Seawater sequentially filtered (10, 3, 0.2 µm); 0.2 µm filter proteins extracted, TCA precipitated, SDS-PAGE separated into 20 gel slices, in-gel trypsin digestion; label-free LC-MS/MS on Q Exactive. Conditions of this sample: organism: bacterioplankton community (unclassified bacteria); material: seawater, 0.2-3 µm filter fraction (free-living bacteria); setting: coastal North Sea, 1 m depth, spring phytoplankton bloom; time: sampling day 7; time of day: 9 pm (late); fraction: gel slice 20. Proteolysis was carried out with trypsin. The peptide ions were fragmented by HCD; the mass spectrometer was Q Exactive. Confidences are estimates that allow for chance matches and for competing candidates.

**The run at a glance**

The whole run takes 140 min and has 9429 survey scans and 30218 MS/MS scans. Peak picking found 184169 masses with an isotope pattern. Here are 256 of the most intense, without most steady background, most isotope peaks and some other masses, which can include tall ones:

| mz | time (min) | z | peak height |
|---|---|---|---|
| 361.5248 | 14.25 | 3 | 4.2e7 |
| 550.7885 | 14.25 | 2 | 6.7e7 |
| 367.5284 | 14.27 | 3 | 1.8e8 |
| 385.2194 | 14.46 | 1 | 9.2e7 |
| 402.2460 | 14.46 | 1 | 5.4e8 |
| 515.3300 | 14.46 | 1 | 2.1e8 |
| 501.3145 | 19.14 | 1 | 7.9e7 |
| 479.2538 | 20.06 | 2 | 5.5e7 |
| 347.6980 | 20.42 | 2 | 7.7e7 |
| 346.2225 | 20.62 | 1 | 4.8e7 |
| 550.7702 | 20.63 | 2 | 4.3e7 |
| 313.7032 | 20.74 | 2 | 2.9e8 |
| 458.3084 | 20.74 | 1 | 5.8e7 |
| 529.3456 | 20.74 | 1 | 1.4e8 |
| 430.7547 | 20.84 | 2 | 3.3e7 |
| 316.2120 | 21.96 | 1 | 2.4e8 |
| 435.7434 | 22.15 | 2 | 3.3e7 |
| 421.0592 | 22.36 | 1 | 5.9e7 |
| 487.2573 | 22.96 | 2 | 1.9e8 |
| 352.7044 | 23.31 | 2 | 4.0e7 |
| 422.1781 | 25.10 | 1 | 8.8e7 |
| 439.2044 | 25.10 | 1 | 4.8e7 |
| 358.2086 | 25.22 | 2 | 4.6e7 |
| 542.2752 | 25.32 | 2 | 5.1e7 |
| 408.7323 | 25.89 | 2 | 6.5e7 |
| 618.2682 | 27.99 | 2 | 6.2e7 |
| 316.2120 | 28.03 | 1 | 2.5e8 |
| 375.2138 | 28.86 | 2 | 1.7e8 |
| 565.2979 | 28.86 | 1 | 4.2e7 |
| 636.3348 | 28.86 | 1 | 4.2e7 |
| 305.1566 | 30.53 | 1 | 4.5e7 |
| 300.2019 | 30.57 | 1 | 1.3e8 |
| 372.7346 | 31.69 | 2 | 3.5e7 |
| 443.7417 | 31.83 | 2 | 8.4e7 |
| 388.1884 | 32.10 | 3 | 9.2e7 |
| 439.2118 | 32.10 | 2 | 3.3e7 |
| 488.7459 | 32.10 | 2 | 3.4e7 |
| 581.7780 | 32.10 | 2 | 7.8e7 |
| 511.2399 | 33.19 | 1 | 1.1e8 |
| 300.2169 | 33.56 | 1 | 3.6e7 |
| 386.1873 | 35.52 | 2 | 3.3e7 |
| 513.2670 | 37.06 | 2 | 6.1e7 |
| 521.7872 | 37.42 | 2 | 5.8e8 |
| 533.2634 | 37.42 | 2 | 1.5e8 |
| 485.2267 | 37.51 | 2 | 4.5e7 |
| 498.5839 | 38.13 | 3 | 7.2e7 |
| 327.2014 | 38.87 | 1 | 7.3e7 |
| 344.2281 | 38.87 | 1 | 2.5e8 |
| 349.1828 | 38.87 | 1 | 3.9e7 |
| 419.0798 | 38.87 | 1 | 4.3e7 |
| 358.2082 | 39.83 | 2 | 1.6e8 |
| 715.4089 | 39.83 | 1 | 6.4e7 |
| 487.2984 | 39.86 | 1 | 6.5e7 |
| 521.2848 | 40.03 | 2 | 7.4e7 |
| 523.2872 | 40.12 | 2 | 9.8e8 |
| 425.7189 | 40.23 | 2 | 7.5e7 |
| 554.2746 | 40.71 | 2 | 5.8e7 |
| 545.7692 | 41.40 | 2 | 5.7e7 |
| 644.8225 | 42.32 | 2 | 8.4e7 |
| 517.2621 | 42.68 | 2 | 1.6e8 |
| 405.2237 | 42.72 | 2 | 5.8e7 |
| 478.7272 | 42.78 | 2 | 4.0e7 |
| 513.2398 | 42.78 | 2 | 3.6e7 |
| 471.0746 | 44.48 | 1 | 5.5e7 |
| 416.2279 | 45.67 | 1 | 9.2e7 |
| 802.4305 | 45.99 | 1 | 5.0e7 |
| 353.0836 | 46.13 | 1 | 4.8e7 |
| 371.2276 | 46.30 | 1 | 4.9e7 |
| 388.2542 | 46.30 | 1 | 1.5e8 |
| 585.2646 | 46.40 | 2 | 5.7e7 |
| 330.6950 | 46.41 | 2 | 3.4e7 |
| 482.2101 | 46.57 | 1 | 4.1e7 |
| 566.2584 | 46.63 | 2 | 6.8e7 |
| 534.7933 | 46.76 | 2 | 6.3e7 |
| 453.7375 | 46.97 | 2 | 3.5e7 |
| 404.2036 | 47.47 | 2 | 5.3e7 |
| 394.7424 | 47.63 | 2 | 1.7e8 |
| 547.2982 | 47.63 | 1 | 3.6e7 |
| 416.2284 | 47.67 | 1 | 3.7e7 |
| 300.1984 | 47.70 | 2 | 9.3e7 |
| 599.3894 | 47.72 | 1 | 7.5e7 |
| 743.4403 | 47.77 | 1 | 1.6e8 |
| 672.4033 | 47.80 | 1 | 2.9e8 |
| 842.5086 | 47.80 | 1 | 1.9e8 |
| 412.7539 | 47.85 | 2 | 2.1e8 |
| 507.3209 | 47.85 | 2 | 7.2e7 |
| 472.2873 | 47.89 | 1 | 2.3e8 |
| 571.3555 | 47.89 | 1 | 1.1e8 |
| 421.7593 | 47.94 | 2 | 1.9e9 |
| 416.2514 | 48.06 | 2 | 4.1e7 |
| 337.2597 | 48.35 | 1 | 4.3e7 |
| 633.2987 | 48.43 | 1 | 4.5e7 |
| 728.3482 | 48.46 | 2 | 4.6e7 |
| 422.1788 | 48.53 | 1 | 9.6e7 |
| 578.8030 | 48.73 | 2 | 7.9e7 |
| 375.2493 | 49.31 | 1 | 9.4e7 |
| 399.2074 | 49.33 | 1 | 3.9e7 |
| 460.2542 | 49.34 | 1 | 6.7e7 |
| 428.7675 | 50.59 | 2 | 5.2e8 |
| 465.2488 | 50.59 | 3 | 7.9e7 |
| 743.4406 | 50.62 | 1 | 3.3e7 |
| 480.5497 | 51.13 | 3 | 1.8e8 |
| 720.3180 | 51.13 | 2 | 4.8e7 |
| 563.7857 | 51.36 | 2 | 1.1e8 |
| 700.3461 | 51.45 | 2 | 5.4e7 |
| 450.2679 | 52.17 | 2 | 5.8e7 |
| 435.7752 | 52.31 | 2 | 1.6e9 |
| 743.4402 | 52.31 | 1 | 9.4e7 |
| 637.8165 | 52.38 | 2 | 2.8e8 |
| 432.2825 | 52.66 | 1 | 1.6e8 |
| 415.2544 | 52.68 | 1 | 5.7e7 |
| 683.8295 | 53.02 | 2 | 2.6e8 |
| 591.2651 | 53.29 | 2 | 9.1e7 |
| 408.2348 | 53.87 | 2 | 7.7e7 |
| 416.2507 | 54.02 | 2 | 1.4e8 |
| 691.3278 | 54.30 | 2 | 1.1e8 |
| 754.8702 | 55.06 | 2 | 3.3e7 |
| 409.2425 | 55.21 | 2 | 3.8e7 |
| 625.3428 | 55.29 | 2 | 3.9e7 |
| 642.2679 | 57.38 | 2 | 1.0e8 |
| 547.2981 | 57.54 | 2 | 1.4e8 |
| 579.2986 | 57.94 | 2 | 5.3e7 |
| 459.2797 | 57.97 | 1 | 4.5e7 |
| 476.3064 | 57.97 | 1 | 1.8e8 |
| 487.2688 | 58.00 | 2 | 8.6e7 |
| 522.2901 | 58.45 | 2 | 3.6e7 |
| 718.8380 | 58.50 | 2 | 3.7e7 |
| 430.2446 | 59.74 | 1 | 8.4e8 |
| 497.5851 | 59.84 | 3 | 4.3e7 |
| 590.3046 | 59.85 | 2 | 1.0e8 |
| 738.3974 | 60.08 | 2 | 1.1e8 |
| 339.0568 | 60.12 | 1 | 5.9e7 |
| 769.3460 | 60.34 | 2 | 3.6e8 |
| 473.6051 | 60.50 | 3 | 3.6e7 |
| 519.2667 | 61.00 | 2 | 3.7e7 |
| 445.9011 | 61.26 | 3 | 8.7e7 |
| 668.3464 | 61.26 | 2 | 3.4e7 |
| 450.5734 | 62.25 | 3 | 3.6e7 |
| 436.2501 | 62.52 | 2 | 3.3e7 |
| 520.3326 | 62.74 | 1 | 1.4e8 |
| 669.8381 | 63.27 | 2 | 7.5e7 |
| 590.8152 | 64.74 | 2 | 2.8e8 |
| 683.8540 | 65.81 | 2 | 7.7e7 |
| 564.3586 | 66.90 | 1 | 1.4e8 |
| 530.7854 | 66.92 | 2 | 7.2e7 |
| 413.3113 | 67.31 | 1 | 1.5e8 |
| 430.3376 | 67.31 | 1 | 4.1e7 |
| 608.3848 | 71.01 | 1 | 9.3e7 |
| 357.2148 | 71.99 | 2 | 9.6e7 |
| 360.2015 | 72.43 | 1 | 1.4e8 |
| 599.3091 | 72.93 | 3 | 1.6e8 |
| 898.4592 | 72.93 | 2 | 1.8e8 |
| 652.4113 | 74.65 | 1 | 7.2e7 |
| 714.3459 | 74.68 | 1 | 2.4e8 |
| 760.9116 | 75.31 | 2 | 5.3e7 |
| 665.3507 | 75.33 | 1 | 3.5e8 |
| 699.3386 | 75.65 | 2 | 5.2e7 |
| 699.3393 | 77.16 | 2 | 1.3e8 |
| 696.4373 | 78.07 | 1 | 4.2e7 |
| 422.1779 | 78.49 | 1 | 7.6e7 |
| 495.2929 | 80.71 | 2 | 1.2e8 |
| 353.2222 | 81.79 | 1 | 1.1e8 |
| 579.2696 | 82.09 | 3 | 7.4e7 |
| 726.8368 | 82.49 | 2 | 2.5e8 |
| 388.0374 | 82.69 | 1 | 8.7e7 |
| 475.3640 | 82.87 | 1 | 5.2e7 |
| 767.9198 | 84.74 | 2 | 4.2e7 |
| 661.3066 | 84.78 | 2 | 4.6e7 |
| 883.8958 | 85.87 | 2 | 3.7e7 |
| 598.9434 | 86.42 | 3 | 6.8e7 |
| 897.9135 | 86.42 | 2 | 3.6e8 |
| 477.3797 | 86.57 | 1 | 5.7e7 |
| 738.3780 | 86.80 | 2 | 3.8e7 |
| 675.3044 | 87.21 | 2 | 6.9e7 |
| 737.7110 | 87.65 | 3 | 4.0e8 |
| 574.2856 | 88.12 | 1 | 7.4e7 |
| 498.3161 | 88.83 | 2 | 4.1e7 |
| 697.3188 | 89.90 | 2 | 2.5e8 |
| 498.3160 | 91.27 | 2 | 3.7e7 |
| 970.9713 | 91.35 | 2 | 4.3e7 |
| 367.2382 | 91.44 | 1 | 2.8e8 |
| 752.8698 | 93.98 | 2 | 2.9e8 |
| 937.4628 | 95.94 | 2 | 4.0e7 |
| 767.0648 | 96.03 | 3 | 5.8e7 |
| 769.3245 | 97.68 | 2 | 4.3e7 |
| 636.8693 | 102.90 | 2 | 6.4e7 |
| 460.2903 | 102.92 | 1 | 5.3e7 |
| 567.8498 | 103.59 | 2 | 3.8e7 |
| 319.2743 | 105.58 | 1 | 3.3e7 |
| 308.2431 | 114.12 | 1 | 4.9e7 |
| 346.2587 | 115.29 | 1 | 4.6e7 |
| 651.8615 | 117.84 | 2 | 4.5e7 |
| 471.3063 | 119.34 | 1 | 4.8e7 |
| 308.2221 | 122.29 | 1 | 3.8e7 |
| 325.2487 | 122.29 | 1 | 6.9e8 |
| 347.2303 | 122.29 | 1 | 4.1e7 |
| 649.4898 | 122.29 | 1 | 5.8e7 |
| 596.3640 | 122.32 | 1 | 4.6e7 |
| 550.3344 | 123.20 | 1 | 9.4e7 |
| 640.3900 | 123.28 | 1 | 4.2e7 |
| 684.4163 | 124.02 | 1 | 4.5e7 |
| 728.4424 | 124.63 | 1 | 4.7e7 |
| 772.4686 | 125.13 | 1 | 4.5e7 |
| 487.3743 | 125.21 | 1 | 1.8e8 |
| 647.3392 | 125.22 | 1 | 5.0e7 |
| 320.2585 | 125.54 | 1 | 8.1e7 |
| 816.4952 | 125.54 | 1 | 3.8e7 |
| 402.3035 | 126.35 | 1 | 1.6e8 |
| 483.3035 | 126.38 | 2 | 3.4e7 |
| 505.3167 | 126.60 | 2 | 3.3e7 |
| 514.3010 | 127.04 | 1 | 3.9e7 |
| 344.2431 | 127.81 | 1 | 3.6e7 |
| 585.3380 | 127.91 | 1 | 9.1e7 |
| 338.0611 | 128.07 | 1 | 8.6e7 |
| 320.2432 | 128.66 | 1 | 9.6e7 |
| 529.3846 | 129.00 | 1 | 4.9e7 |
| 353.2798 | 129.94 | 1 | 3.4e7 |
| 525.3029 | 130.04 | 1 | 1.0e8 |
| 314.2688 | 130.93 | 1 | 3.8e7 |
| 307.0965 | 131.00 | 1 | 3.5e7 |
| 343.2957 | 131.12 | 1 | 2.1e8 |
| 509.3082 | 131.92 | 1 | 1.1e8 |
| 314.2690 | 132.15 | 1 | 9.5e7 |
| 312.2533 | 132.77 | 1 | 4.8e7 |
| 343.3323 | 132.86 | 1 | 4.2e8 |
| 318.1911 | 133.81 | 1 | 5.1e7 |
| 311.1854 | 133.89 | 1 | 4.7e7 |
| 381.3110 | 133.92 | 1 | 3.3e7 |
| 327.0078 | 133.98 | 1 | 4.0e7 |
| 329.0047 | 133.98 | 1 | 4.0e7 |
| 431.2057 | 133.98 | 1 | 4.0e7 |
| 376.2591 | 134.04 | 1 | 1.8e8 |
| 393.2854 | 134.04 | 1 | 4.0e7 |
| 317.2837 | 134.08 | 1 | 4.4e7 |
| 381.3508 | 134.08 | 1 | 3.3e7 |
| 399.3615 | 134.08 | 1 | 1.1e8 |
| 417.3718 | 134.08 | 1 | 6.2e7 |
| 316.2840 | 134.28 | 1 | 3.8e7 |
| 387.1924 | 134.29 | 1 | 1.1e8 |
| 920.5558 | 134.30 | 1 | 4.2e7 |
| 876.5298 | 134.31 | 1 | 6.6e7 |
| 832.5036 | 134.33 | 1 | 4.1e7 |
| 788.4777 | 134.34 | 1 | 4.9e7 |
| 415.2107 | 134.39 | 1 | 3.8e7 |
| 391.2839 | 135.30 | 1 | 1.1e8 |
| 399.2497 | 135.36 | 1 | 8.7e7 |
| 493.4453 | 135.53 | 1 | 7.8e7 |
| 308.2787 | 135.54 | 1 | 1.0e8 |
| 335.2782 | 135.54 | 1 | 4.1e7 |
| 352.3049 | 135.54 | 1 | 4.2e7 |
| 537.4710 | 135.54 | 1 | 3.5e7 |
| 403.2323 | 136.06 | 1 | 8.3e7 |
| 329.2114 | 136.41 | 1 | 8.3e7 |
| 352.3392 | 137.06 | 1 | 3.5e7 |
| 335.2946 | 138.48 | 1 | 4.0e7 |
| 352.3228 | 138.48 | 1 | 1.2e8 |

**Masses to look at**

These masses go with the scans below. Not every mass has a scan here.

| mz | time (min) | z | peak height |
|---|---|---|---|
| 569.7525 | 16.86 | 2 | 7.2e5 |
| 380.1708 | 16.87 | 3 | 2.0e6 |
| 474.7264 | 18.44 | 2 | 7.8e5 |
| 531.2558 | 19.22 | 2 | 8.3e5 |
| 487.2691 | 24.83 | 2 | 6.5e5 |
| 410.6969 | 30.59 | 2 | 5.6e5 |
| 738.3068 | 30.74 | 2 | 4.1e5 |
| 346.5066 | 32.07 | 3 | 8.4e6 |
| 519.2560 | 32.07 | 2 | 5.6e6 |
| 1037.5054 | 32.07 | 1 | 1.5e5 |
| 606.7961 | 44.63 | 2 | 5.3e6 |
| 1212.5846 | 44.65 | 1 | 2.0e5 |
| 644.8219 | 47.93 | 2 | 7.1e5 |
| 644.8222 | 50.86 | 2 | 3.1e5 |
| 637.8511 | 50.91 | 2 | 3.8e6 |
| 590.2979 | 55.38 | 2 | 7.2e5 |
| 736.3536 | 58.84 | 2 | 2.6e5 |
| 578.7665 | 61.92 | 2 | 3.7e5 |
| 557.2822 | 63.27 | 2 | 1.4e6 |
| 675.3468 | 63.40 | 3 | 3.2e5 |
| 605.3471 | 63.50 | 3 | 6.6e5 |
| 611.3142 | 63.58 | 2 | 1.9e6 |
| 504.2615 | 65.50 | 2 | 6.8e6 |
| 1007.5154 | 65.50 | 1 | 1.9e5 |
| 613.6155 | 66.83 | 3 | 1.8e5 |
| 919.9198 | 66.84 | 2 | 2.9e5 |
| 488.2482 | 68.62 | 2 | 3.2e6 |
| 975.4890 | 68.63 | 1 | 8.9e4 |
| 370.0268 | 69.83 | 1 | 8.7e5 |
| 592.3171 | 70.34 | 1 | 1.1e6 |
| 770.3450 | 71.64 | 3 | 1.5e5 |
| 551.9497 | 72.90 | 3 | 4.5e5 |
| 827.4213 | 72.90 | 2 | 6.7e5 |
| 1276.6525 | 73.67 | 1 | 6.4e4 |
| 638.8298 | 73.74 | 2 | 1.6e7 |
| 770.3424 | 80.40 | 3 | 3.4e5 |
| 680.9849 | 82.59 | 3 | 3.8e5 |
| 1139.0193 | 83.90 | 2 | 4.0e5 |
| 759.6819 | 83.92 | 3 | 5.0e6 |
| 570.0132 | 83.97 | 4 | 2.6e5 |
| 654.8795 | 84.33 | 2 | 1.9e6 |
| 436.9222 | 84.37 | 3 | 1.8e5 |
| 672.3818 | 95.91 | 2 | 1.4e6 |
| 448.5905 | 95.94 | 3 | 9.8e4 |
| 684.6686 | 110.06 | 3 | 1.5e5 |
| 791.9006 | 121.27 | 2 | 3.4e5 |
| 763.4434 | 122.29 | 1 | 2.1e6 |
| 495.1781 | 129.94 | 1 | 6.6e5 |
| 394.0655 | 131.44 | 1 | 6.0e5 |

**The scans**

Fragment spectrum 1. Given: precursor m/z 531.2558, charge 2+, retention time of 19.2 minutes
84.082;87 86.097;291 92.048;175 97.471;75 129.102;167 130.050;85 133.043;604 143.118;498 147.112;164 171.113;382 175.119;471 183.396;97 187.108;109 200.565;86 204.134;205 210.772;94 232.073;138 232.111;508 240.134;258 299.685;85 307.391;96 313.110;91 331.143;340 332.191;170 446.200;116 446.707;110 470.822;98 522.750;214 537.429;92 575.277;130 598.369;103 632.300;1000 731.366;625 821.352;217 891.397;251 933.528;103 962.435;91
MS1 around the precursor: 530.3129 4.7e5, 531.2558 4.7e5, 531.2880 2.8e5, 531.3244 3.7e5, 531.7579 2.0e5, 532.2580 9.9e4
Interpreted peaks: y7 632.300, y8 731.366, immonium C(cam) 133.043, a2 143.118, b2 171.113, b3 331.143, y9 891.397, y2 204.134, y4 332.191, y1-H2O 129.102, y1 147.112, int AC[Carbamidomethyl] 232.073, y6 575.277, y9++ 446.200, y2-NH3 187.108, y10 962.435, immonium K-NH3 84.082
Candidate sequences:
  VAC[Carbamidomethyl]VGENGAGK, very strong

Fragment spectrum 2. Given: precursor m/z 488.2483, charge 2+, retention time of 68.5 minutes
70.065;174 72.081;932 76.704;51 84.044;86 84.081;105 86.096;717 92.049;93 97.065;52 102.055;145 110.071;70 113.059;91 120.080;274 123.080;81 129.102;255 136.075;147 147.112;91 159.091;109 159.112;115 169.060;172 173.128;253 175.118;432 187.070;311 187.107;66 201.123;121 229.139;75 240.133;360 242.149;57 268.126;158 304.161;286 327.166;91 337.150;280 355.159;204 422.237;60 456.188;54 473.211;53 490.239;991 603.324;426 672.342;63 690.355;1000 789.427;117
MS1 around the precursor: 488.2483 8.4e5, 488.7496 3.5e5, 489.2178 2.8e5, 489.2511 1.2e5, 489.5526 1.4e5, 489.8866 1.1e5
Interpreted peaks: y5 690.355, y3 490.239, immonium V 72.081, immonium L/I 86.096, y1 175.118, y4 603.324, b2 187.070, y2 304.161, int SL-CO 173.128, b4-H2O 355.159, b2-H2O 169.060, b3-H2O 268.126, a1 102.055, int SL 201.123, y6 789.427, int VS-CO 159.112, immonium W 159.091, immonium E-H2O 84.044, int VS 187.107, y3-NH3 473.211
Candidate sequences:
  EGVSLWER, very strong

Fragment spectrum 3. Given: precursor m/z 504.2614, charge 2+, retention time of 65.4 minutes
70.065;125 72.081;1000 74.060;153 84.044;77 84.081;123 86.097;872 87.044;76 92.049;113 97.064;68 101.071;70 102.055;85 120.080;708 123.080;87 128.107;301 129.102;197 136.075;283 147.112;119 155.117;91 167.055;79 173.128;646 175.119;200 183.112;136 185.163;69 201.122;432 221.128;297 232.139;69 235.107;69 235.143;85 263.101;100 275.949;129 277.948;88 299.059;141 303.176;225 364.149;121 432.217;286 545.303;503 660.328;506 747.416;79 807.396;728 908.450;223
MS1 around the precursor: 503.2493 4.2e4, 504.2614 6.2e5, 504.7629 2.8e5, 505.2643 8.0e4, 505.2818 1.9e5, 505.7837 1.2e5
Interpreted peaks: immonium V 72.081, immonium L/I 86.097, y7 807.396, immonium F 120.080, a2 173.128, y6 660.328, y5 545.303, b2 201.122, y4 432.217, y3 303.176, y8 908.450, y1 175.119, immonium T 74.060, b2-H2O 183.112, int TFD 364.149, int FD 263.101, immonium E 102.055, immonium E-H2O 84.044, y2 232.139, int FD-CO 235.107
Candidate sequences:
  VTFDIEAGR, very strong

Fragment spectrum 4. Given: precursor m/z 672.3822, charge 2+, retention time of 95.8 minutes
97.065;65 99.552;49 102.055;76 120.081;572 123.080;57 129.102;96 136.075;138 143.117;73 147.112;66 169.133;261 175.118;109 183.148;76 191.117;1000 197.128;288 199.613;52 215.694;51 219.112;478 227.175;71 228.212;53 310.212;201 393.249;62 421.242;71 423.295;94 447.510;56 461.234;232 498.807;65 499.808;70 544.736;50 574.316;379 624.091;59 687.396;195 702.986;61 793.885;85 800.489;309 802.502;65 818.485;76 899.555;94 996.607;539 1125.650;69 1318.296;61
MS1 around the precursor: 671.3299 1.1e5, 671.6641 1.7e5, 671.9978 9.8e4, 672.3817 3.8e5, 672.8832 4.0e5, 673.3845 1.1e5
Interpreted peaks: a2 191.117, immonium F 120.081, y9 996.607, b2 219.112, y5 574.316, y7 800.489, int PV 197.128, int PV-CO 169.133, y4 461.234, int PVL 310.212, y6 687.396, y1-H2O 129.102, int PVLI 423.295, y8 899.555, immonium E 102.055, int LI 227.175, y10 1125.650, y1 147.112, y9++ 498.807
Candidate sequences:
  AFEPVLILGQEK, very strong

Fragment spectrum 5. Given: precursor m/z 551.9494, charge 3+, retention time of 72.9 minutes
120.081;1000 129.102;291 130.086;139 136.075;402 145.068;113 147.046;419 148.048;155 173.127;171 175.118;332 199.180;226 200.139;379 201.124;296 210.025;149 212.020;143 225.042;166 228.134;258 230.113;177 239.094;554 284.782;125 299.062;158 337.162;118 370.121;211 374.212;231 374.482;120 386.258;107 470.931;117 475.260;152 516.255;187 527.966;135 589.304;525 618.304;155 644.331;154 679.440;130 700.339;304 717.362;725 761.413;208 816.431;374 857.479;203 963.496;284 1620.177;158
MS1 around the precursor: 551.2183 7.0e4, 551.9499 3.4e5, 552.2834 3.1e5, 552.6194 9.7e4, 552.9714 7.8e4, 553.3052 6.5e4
Interpreted peaks: immonium F 120.081, y6 717.362, y5 589.304, immonium Y 136.075, a2 200.139, y7 816.431, y1 175.118, y6-NH3 700.339, y8 963.496, b2 228.134, y3 374.212, int TQ 230.113, y4 475.260
Candidate sequences:
  NLYTQAFVQNTQAR, very strong

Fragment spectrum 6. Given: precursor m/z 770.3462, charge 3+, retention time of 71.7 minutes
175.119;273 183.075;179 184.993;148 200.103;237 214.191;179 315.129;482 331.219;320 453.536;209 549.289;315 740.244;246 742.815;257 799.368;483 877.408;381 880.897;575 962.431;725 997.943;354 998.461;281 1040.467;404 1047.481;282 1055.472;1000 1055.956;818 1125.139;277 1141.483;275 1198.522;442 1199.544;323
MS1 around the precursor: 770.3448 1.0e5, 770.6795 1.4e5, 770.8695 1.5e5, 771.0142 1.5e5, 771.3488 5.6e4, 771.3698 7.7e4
Interpreted peaks: y17++ 1055.472, y15++ 962.431, y14++ 880.897, y13++ 799.368, b3 315.129, y16++ 997.943, y2 331.219, y3 549.289, y1 175.119, b2 200.103, b2-NH3 183.075
Candidate sequences:
  AQDAYYLANAQASYDDW[Dioxidation]RR, strong

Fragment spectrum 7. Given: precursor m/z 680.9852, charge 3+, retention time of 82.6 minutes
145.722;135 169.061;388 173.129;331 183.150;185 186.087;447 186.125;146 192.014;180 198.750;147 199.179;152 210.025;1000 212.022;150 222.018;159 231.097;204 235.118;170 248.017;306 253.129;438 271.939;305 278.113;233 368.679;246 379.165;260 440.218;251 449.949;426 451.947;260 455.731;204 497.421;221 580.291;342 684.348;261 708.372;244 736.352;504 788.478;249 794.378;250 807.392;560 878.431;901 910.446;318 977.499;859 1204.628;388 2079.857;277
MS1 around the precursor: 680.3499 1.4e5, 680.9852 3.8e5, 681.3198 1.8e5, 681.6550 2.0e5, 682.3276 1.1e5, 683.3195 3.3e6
Interpreted peaks: y8 878.431, y9 977.499, y7 807.392, y6 736.352, b2 186.087, y11 1204.628, b2-NH3 169.061, y12++ 684.348, int TYN 379.165, y6++ 368.679
Candidate sequences:
  GQEEETYNIVAAHGYFGR, strong

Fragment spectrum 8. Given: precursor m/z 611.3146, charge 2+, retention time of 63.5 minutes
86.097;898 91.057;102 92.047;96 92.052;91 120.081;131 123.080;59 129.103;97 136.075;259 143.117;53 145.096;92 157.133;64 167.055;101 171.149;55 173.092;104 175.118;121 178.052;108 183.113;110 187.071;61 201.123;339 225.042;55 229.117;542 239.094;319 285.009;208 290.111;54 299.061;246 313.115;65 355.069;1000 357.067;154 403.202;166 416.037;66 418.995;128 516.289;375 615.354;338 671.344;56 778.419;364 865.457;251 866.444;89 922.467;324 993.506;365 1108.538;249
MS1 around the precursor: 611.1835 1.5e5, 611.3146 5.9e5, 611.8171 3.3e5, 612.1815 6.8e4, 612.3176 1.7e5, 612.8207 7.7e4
Interpreted peaks: immonium L/I 86.097, b2 229.117, y4 516.289, y9 993.506, y6 778.419, a2 201.123, y5 615.354, y8 922.467, immonium Y 136.075, y7 865.457, y10 1108.538, y3 403.202, y1 175.118, int DA 187.071
Candidate sequences:
  LDAGSYVLNNR, very strong

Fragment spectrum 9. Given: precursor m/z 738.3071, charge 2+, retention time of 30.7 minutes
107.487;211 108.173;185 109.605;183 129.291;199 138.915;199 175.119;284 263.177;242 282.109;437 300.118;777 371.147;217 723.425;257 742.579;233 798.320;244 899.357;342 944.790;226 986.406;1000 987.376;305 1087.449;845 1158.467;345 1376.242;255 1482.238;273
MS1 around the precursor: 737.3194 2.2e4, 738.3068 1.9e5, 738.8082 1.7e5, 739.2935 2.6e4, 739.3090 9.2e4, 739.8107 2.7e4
Interpreted peaks: y8 986.406, y9 1087.449, b3-H2O 300.118, y10 1158.467, y7 899.357, y1 175.119, y6 798.320
Candidate sequences:
  DTTATSTNC[Carbamidomethyl]AYDR, very strong

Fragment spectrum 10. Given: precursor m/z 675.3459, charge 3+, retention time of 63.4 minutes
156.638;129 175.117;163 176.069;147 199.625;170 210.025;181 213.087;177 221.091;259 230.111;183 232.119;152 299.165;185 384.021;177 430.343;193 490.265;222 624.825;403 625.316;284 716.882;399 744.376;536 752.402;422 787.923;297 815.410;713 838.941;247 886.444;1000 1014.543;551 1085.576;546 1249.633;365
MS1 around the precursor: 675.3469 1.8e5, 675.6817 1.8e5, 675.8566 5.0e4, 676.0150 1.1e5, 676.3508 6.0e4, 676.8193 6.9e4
Interpreted peaks: y9 886.444, y8 815.410, y10 1014.543, y11 1085.576, y7 744.376, y15++ 752.402, y12++ 624.825, y14++ 716.882, y16++ 787.923, b2 221.091, int QT 230.111, y1 175.117
Candidate sequences:
  YGQTAAALYAKAAGQNAQAR, very strong

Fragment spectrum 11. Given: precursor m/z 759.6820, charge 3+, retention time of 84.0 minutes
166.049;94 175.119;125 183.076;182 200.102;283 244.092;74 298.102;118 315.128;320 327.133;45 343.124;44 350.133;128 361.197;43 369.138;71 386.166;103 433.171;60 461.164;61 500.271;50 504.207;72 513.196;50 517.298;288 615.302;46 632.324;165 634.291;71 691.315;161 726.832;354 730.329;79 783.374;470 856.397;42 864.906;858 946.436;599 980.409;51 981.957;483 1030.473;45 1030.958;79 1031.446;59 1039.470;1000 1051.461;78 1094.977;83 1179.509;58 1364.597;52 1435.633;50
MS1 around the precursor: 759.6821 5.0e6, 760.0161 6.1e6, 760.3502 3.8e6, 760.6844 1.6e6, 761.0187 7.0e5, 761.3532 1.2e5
Against scan 6, the neutral mass is about 31.99 Da lighter. Shared peaks include that scan's b2, b3 and y1. Shifted by that mass, divided by the ion's charge: scan 6's y3 to 517.298, y13++ to 783.374, y14++ to 864.906, y15++ to 946.436, y16++ to 981.957.
Interpreted peaks: y17++ 1039.470, y14++ 864.906, y15++ 946.436, y16++ 981.957, y13++ 783.374, y12++ 726.832, b3 315.128, y3 517.298, b2 200.102, b2-NH3 183.076, y4 632.324, y11++ 691.315, int DAY 350.133, y1 175.119, b3-NH3 298.102, b4 386.166, y18-NH3++ 1094.977, y17-NH3++ 1030.958, y5-NH3 730.329, y8-NH3 1051.461, int QD 244.092, b4-NH3 369.138, y10++ 634.291, y9-NH3 1179.509, y11-NH3 1364.597, int DAYY 513.196, y3-NH3 500.271, y12-NH3 1435.633, y4-NH3 615.302, int YY 327.133, y17-H2O++ 1030.473, y14-NH3++ 856.397
Candidate sequences:
  AQDAYYLANAQASYDDWRR, very strong

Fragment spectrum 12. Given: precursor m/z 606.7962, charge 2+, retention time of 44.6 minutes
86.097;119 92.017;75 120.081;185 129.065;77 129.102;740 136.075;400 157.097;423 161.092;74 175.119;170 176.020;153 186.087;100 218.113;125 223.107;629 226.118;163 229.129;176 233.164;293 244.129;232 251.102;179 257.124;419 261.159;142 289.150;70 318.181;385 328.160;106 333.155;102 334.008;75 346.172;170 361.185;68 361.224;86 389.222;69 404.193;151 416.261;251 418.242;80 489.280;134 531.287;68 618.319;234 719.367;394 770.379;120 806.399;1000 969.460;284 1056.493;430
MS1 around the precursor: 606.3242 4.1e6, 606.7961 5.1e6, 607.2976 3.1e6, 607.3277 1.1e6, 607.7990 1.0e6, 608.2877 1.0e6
Interpreted peaks: y7 806.399, a2 129.102, int SY-CO 223.107, y9 1056.493, b2 157.097, immonium Y 136.075, y6 719.367, y8 969.460, y3 416.261, y5 618.319, b3 244.129, int SY 251.102, y1 175.119, b3-H2O 226.118, immonium L/I 86.097, y4 531.287
Candidate sequences:
  GVSYSTSDIQR, very strong

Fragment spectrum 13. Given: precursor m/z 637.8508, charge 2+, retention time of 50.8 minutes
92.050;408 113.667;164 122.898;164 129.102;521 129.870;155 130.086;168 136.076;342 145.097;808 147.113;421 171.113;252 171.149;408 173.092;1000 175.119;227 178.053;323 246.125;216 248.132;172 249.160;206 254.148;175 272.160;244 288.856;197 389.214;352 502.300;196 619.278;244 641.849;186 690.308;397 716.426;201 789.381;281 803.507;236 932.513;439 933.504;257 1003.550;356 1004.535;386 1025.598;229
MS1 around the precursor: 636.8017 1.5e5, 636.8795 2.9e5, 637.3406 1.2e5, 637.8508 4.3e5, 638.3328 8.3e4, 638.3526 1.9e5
Interpreted peaks: b2 173.092, a2 145.097, y1-H2O 129.102, y8 932.513, y1 147.113, y9 1003.550, y3 389.214, int AV 171.113, b3 272.160, y6 716.426, y4 502.300, b3-H2O 254.148, y1-NH3 130.086
Candidate sequences:
  TAVATDTIINQK, very strong

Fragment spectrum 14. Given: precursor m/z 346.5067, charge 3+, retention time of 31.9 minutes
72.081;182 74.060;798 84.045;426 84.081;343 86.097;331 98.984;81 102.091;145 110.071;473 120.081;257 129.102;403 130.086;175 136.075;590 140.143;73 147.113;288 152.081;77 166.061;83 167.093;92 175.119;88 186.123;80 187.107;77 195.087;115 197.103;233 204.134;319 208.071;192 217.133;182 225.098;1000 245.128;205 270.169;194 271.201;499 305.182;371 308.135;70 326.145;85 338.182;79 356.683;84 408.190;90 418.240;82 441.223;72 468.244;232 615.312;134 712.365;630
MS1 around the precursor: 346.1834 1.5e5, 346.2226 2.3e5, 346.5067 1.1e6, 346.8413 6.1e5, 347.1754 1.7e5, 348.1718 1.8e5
Interpreted peaks: int SH 225.098, y1++ 74.060, y6 712.365, immonium Y 136.075, immonium H 110.071, y1-H2O 129.102, y3 305.182, immonium K-NH3 84.081, y2 204.134, y1 147.113, immonium F 120.081, int SH-CO 197.103, y4 468.244, int PF 245.128, int PF-CO 217.133, y1-NH3 130.086, y5 615.312, int PFY 408.190, b3 326.145, y6++ 356.683, y2-H2O 186.123, y2-NH3 187.107, b3-H2O 308.135
Candidate sequences:
  TSHPFYTGK, very strong

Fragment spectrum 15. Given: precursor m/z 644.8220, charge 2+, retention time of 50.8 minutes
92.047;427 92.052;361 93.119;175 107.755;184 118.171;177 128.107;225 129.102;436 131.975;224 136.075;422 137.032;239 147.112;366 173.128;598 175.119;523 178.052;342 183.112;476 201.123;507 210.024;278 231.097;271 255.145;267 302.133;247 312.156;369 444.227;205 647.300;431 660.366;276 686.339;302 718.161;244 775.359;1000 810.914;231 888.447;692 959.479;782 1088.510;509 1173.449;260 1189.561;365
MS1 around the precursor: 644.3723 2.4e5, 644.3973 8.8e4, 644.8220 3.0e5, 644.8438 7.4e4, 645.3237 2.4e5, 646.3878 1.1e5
Interpreted peaks: y6 775.359, y8 959.479, y7 888.447, a2 173.128, y1 175.119, b2 201.123, b2-H2O 183.112, y5 647.300, b3-H2O 312.156, y10 1189.561, int TE 231.097, int TEA 302.133
Candidate sequences:
  VTEAIQE[Methyl]AEER, very weak
  VTEAIQEAE[Methyl]ER, very weak
  VTEAIQEAEE[Methyl]R, very weak

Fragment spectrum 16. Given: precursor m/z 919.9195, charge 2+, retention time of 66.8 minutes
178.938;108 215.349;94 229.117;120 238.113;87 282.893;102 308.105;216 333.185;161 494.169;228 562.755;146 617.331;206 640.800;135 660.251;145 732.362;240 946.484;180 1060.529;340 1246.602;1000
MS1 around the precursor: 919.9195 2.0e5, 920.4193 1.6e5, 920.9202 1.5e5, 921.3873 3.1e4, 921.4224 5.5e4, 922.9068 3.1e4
Interpreted peaks: y12 1246.602, y10 1060.529, y7 732.362, b4 494.169, b2 308.105, y6 617.331, y9 946.484, y3 333.185, int ID 229.117
Candidate sequences:
  FC[Carbamidomethyl]EGVGENTIDVANASR, very strong

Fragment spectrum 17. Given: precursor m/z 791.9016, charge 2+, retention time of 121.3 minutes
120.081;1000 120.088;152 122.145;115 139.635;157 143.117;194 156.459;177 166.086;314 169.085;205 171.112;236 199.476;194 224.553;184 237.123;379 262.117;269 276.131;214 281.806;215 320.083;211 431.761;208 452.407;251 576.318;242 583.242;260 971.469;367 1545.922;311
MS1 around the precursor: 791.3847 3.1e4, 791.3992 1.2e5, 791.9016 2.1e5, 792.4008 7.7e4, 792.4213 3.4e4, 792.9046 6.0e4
Interpreted peaks: nothing assigned
Candidate sequences: no peptide assigned

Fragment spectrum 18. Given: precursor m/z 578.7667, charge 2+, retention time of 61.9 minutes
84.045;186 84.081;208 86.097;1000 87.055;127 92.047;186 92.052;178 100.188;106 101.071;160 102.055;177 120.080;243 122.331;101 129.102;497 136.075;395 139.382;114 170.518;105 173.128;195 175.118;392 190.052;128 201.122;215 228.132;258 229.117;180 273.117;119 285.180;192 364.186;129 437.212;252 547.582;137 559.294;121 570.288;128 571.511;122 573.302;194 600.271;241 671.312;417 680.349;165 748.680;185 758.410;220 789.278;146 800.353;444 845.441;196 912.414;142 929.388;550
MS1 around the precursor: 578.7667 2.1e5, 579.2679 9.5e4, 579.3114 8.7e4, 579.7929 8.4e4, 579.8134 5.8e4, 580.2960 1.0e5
Interpreted peaks: y7 929.388, y6 800.353, y5 671.312, immonium Y 136.075, y1 175.118, b3 228.132, y3 437.212, immonium F 120.080, y4 600.271, immonium E-H2O 84.045, immonium E 102.055, a2 101.071, y2-NH3 273.117
Candidate sequences:
  AGVEEAYFDR, very strong

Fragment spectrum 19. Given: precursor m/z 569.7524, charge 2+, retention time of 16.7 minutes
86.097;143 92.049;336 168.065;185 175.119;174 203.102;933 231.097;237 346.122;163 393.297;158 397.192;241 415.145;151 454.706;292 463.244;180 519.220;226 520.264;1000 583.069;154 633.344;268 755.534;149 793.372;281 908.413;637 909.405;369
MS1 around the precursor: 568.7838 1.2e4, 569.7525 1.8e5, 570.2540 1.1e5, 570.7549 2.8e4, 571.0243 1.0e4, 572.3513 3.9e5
Interpreted peaks: y4 520.264, a2 203.102, y7 908.413, y7++ 454.706, y6 793.372, y5 633.344, y6++ 397.192, b2 231.097, y8++ 519.220, y3 463.244, y1 175.119, b3 346.122, immonium L/I 86.097
Candidate sequences:
  TEDC[Carbamidomethyl]IGC[Carbamidomethyl]KR, very strong

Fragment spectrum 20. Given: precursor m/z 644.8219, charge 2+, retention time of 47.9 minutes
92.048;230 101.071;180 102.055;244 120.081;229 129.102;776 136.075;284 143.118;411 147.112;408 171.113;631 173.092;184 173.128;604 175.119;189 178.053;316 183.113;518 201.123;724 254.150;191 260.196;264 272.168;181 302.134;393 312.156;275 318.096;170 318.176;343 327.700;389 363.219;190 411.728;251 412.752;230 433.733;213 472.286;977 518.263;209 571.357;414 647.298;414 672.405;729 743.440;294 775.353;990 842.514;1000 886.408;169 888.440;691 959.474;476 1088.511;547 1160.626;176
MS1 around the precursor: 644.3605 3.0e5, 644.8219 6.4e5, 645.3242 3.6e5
Interpreted peaks: y6 775.353, b2 201.123, y7 888.440, a2 173.128, y9 1088.511, b2-H2O 183.113, y8 959.474, y5 647.298, int TEA 302.134, y2 318.176, b3-H2O 312.156, immonium E 102.055, y1 175.119, immonium Q 101.071
Candidate sequences:
  VTEAIQEAEE[Methyl]R, moderate
  VTEAIQEAE[Methyl]ER, very weak

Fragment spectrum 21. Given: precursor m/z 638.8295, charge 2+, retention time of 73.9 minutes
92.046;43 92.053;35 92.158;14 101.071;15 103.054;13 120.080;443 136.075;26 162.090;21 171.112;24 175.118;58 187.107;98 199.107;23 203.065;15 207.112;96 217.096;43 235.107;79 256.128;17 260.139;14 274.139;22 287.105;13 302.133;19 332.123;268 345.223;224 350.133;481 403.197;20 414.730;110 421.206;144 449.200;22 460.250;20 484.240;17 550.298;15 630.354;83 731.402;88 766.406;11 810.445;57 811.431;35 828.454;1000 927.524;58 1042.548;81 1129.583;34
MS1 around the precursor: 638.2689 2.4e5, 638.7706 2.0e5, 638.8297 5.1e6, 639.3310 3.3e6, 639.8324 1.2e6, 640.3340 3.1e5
Interpreted peaks: y8 828.454, b3 350.133, immonium F 120.080, b3-H2O 332.123, y3 345.223, a4 421.206, y8++ 414.730, a2 207.112, y7 731.402, y6 630.354, y10 1042.548, b2 235.107, y1 175.118, y9 927.524, y8-H2O 810.445, b2-H2O 217.096, y8-NH3 811.431, y11 1129.583, int GI 171.112, int PT 199.107, b4 449.200, y4 460.250, int SDV 302.133, int PTG 256.128, int PTGID 484.240, int SD 203.065
Candidate sequences:
  FSDVPTGIDGIR, very strong

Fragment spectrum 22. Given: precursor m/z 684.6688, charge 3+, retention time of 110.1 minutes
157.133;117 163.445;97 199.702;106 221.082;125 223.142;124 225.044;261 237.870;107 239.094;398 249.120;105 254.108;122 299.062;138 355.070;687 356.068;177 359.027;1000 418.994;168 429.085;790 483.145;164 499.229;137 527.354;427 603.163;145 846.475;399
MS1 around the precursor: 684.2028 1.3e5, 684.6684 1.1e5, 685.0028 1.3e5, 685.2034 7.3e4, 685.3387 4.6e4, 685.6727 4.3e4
Interpreted peaks: nothing assigned
Candidate sequences: not identified

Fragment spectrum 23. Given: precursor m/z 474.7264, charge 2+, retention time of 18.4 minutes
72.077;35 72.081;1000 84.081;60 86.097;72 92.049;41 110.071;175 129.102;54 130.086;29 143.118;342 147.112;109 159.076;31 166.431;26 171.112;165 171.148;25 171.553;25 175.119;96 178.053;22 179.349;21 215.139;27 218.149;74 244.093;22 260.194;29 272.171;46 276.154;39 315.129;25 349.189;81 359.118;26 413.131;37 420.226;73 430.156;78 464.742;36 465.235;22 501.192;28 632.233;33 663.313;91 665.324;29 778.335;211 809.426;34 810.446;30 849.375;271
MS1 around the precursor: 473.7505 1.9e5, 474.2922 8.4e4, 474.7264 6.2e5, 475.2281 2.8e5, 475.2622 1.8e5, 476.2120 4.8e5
Interpreted peaks: immonium V 72.081, a2 143.118, y8 849.375, y7 778.335, b2 171.112, y1 147.112, y6 663.313, y3 349.189, int ADNE 430.156, y2 218.149, y4 420.226, immonium K-NH3 84.081, y1-H2O 129.102, y1-NH3 130.086, int DNE 359.118, int NEA 315.129, int NE 244.093
Candidate sequences:
  VADNEAMAK, very strong

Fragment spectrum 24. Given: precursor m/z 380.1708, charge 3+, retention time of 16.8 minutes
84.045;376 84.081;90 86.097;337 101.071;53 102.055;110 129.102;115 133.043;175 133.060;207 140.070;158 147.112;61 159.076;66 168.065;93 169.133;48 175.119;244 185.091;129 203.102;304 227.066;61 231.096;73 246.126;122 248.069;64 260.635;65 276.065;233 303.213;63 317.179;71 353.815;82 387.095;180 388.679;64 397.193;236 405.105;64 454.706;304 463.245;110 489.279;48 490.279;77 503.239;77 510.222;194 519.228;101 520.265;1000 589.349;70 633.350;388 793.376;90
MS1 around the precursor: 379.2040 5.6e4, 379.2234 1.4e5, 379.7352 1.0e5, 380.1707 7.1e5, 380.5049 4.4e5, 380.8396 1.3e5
The same neutral mass as scan 19, in a different charge state and at about the same time. Recurring here: that scan's y1, y3, y4, y5, y6, y6++, y7++ and y8++.
Interpreted peaks: y4 520.265, y5 633.350, immonium E-H2O 84.045, immonium L/I 86.097, a2 203.102, y7++ 454.706, y1 175.119, y6++ 397.193, int DC[Carbamidomethyl] 276.065, y8-H2O++ 510.222, int EDC[Carbamidomethyl]-H2O 387.095, immonium C(cam) 133.043, y3 463.245, immonium E 102.055, y8++ 519.228, immonium K-NH3 84.081, y6 793.376, y4-NH3 503.239, b2 231.096, y5++ 317.179, y4++ 260.635, y6-NH3++ 388.679, int DC[Carbamidomethyl]-CO 248.069, int EDC[Carbamidomethyl] 405.105, y2 303.213
Candidate sequences:
  TEDC[Carbamidomethyl]IGC[Carbamidomethyl]KR, very strong

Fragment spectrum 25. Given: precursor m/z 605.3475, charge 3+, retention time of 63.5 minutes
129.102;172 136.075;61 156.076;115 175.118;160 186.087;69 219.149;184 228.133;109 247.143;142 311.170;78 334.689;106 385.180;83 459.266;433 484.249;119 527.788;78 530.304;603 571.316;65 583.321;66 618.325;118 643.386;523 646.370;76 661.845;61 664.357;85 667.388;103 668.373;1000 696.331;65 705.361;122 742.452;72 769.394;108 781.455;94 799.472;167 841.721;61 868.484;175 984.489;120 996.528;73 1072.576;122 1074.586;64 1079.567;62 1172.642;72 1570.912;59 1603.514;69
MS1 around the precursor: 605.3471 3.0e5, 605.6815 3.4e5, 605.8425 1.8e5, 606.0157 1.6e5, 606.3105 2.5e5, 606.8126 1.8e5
Interpreted peaks: y6 530.304, y7 643.386, y5 459.266, a2 219.149, y9 799.472, y1 175.118, b2 247.143, b11 1072.576, int GAV 228.133, b11-H2O++ 527.788, y8 742.452, int AGG 186.087
Candidate sequences:
  VFIKPASNGTGVIAGGAVR, strong

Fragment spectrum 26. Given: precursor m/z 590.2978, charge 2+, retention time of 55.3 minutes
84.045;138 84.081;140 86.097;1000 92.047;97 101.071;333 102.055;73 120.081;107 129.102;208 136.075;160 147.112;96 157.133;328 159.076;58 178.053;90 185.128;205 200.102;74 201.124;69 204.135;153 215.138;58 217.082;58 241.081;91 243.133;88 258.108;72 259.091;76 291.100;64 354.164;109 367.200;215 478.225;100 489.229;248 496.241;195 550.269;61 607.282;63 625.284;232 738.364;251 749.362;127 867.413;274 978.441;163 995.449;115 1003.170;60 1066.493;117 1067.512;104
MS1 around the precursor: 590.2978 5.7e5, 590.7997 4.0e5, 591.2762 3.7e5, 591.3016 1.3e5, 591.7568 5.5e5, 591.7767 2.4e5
Interpreted peaks: immonium L/I 86.097, immonium Q 101.071, a2 157.133, y7 867.413, y6 738.364, y8-H2O++ 489.229, y5 625.284, y3 367.200, y1-H2O 129.102, b2 185.128, y4 496.241, y8-NH3 978.441, immonium Y 136.075, y2 204.135, immonium K-NH3 84.081, immonium E-H2O 84.045, y9 1066.493, y8 995.449, y4-H2O 478.225, y1 147.112, int EE-H2O 241.081, int EL 243.133, int EE 259.091, int AQ 200.102, immonium E 102.055, int QE 258.108, y5-H2O 607.282, int EL-CO 215.138
Candidate sequences:
  LAQELEEYGK, very strong

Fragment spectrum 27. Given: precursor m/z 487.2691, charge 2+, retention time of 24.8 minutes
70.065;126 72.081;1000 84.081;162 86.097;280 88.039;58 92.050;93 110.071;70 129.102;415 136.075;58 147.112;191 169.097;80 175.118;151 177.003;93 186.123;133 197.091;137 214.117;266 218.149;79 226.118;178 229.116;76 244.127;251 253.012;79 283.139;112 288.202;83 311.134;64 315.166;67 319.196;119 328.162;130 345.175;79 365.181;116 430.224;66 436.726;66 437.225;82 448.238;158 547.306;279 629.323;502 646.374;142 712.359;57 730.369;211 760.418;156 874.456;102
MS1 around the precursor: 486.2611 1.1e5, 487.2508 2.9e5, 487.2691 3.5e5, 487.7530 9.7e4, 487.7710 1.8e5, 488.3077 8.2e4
Interpreted peaks: immonium V 72.081, y1-H2O 129.102, y5 547.306, b2 214.117, y1 147.112, immonium K-NH3 84.081, y4 448.238, y7 760.418, y6 646.374, b2-NH3 197.091, a2 186.123, b3 328.162, y2 218.149, y4-H2O 430.224, b3-NH3 311.134
Candidate sequences:
  NVNVVTEAK, very strong

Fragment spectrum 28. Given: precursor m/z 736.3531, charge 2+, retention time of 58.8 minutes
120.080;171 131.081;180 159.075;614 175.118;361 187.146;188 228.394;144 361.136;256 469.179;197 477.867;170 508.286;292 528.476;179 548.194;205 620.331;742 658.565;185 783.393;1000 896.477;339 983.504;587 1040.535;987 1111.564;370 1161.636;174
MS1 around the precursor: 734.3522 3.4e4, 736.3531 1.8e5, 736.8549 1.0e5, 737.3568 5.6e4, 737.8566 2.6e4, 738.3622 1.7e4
Interpreted peaks: y7 783.393, y6 620.331, b2 159.075, y11 1111.564, y1 175.118, y8 896.477, b4 361.136, a2 131.081
Candidate sequences:
  SASDSGALYGSVTTR, strong

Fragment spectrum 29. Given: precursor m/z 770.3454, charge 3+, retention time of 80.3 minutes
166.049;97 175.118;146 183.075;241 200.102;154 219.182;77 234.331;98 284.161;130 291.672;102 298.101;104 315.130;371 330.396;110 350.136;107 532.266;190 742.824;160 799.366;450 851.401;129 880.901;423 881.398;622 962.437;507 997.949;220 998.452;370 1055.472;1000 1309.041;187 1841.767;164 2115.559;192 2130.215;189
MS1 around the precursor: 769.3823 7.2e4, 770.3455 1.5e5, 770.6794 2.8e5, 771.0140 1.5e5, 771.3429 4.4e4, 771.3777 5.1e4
Interpreted peaks: y17++ 1055.472, y14++ isotope 881.398, y15++ 962.437, y13++ 799.366, y14++ 880.901, b3 315.130, y16++ isotope 998.452, b2-NH3 183.075, y16++ 997.949, y3-NH3 532.266, y12++ 742.824, b2 200.102, y1 175.118, int DAY 350.136, b3-NH3 298.101
Candidate sequences:
  AQDAYYLANAQASYDDW[Dioxidation]RR, very weak

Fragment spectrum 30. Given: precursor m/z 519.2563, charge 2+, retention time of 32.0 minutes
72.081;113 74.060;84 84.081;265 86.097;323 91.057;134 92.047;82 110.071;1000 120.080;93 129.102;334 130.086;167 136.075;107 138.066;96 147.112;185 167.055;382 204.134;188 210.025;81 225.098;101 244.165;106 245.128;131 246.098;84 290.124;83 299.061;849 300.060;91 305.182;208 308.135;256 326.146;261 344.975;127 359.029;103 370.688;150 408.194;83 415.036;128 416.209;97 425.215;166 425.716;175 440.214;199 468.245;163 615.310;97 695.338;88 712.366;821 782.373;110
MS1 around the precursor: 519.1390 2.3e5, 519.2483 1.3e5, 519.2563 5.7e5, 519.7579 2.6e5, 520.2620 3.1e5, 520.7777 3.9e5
The same neutral mass as scan 14, in a different charge state and at about the same time. Recurring here: that scan's b3, y1, y2, y3, y4, y5 and y6.
Interpreted peaks: immonium H 110.071, y6 712.366, y1-H2O 129.102, immonium K-NH3 84.081, b3 326.146, b3-H2O 308.135, y3 305.182, y2 204.134, y1 147.112, y7++ isotope 425.716, y1-NH3 130.086, y7++ 425.215, y4 468.245, int PF 245.128, immonium Y 136.075, int SH 225.098, y5 615.310, y7-H2O++ 416.209, immonium F 120.080, y6-NH3 695.338, a1 74.060, int PFY 408.194
Candidate sequences:
  TSHPFYTGK, very strong

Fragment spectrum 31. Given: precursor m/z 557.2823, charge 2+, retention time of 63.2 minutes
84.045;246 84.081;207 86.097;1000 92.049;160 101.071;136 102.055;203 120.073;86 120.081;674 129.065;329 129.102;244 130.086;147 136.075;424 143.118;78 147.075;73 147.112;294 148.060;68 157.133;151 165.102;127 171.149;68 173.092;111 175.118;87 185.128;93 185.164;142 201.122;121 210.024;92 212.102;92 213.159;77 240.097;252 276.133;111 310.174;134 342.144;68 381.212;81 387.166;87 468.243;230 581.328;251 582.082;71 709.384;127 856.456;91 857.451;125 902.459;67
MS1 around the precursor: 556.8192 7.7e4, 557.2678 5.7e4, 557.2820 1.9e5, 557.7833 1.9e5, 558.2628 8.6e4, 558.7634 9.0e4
Interpreted peaks: immonium L/I 86.097, immonium F 120.081, immonium Y 136.075, y1 147.112, b2-H2O 240.097, y5 581.328, immonium E-H2O 84.045, y1-H2O 129.102, y4 468.243, immonium K-NH3 84.081, a1 102.055, y1-NH3 130.086, immonium Q 101.071, y2 310.174, y6 709.384, int LS 201.122, int QF 276.133, y7 856.456, b3-H2O 387.166, y3 381.212
Candidate sequences:
  EQFQLSAYK, very strong

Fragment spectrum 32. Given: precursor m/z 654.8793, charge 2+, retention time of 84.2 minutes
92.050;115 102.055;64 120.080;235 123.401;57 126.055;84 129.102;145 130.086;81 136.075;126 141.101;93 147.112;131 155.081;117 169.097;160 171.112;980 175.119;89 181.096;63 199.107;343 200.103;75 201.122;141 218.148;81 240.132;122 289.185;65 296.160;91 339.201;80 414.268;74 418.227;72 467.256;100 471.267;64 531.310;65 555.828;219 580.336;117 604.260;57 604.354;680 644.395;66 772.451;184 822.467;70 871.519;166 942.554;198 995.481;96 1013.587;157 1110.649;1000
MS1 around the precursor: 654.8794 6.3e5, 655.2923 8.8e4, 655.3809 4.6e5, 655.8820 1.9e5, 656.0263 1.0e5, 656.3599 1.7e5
Interpreted peaks: y11 1110.649, a2 171.112, y12++ 604.354, b2 199.107, y11++ 555.828, y9 942.554, y7 772.451, y8 871.519, int PA 169.097, y10 1013.587, y1-H2O 129.102, y2-NH3 201.122, y1 147.112, int PAA 240.132, int PAAVQ 467.256, int PA-CO 141.101, b3 296.160, y1-NH3 130.086, y2 218.148, int PAAV 339.201, y4 418.227, y6 644.395, y5 531.310, y3 289.185, immonium E 102.055, b2-H2O 181.096
Candidate sequences:
  TPPAAVQLLEAAK, very strong

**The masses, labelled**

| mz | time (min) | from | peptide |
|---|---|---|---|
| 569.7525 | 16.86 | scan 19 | TEDC[Carbamidomethyl]IGC[Carbamidomethyl]KR |
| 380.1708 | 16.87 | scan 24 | TEDC[Carbamidomethyl]IGC[Carbamidomethyl]KR |
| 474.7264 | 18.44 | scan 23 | VADNEAMAK |
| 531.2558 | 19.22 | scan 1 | VAC[Carbamidomethyl]VGENGAGK |
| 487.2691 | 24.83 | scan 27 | NVNVVTEAK |
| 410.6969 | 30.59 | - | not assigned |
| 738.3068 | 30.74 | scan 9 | DTTATSTNC[Carbamidomethyl]AYDR |
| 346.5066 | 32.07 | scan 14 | TSHPFYTGK |
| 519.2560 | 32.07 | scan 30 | TSHPFYTGK |
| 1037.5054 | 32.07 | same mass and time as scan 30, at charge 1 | TSHPFYTGK |
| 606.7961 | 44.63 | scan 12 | GVSYSTSDIQR |
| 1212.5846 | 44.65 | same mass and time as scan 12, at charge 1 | GVSYSTSDIQR |
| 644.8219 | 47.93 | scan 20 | VTEAIQEAEE[Methyl]R (site uncertain) |
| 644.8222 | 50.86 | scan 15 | VTEAIQE[Methyl]AEER (site uncertain) |
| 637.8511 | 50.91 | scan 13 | TAVATDTIINQK |
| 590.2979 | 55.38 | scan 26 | LAQELEEYGK |
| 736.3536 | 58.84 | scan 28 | SASDSGALYGSVTTR |
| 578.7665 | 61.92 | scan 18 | AGVEEAYFDR |
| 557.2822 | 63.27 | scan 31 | EQFQLSAYK |
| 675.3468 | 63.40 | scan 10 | YGQTAAALYAKAAGQNAQAR |
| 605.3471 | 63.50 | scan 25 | VFIKPASNGTGVIAGGAVR |
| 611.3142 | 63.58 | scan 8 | LDAGSYVLNNR |
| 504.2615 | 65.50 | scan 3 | VTFDIEAGR |
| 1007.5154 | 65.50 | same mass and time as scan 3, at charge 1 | VTFDIEAGR |
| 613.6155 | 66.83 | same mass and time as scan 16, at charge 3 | FC[Carbamidomethyl]EGVGENTIDVANASR |
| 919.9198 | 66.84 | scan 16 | FC[Carbamidomethyl]EGVGENTIDVANASR |
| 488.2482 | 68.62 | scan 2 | EGVSLWER |
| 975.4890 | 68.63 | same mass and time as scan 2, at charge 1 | EGVSLWER |
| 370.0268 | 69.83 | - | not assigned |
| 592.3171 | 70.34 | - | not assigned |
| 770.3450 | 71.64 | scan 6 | AQDAYYLANAQASYDDW[Dioxidation]RR |
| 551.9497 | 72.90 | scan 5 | NLYTQAFVQNTQAR |
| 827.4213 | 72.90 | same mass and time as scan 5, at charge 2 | NLYTQAFVQNTQAR |
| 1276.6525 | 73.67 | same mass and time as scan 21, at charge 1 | FSDVPTGIDGIR |
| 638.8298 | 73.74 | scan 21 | FSDVPTGIDGIR |
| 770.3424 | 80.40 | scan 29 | AQDAYYLANAQASYDDW[Dioxidation]RR (only a guess) |
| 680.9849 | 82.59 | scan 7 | GQEEETYNIVAAHGYFGR |
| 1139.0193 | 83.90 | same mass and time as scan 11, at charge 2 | AQDAYYLANAQASYDDWRR |
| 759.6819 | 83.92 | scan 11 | AQDAYYLANAQASYDDWRR |
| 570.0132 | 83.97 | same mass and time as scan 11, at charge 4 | AQDAYYLANAQASYDDWRR |
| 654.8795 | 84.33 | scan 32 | TPPAAVQLLEAAK |
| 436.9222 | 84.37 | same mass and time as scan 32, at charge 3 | TPPAAVQLLEAAK |
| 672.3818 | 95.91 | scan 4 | AFEPVLILGQEK |
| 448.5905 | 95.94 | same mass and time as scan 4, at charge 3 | AFEPVLILGQEK |
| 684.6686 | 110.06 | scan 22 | not assigned |
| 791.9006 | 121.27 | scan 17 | not assigned |
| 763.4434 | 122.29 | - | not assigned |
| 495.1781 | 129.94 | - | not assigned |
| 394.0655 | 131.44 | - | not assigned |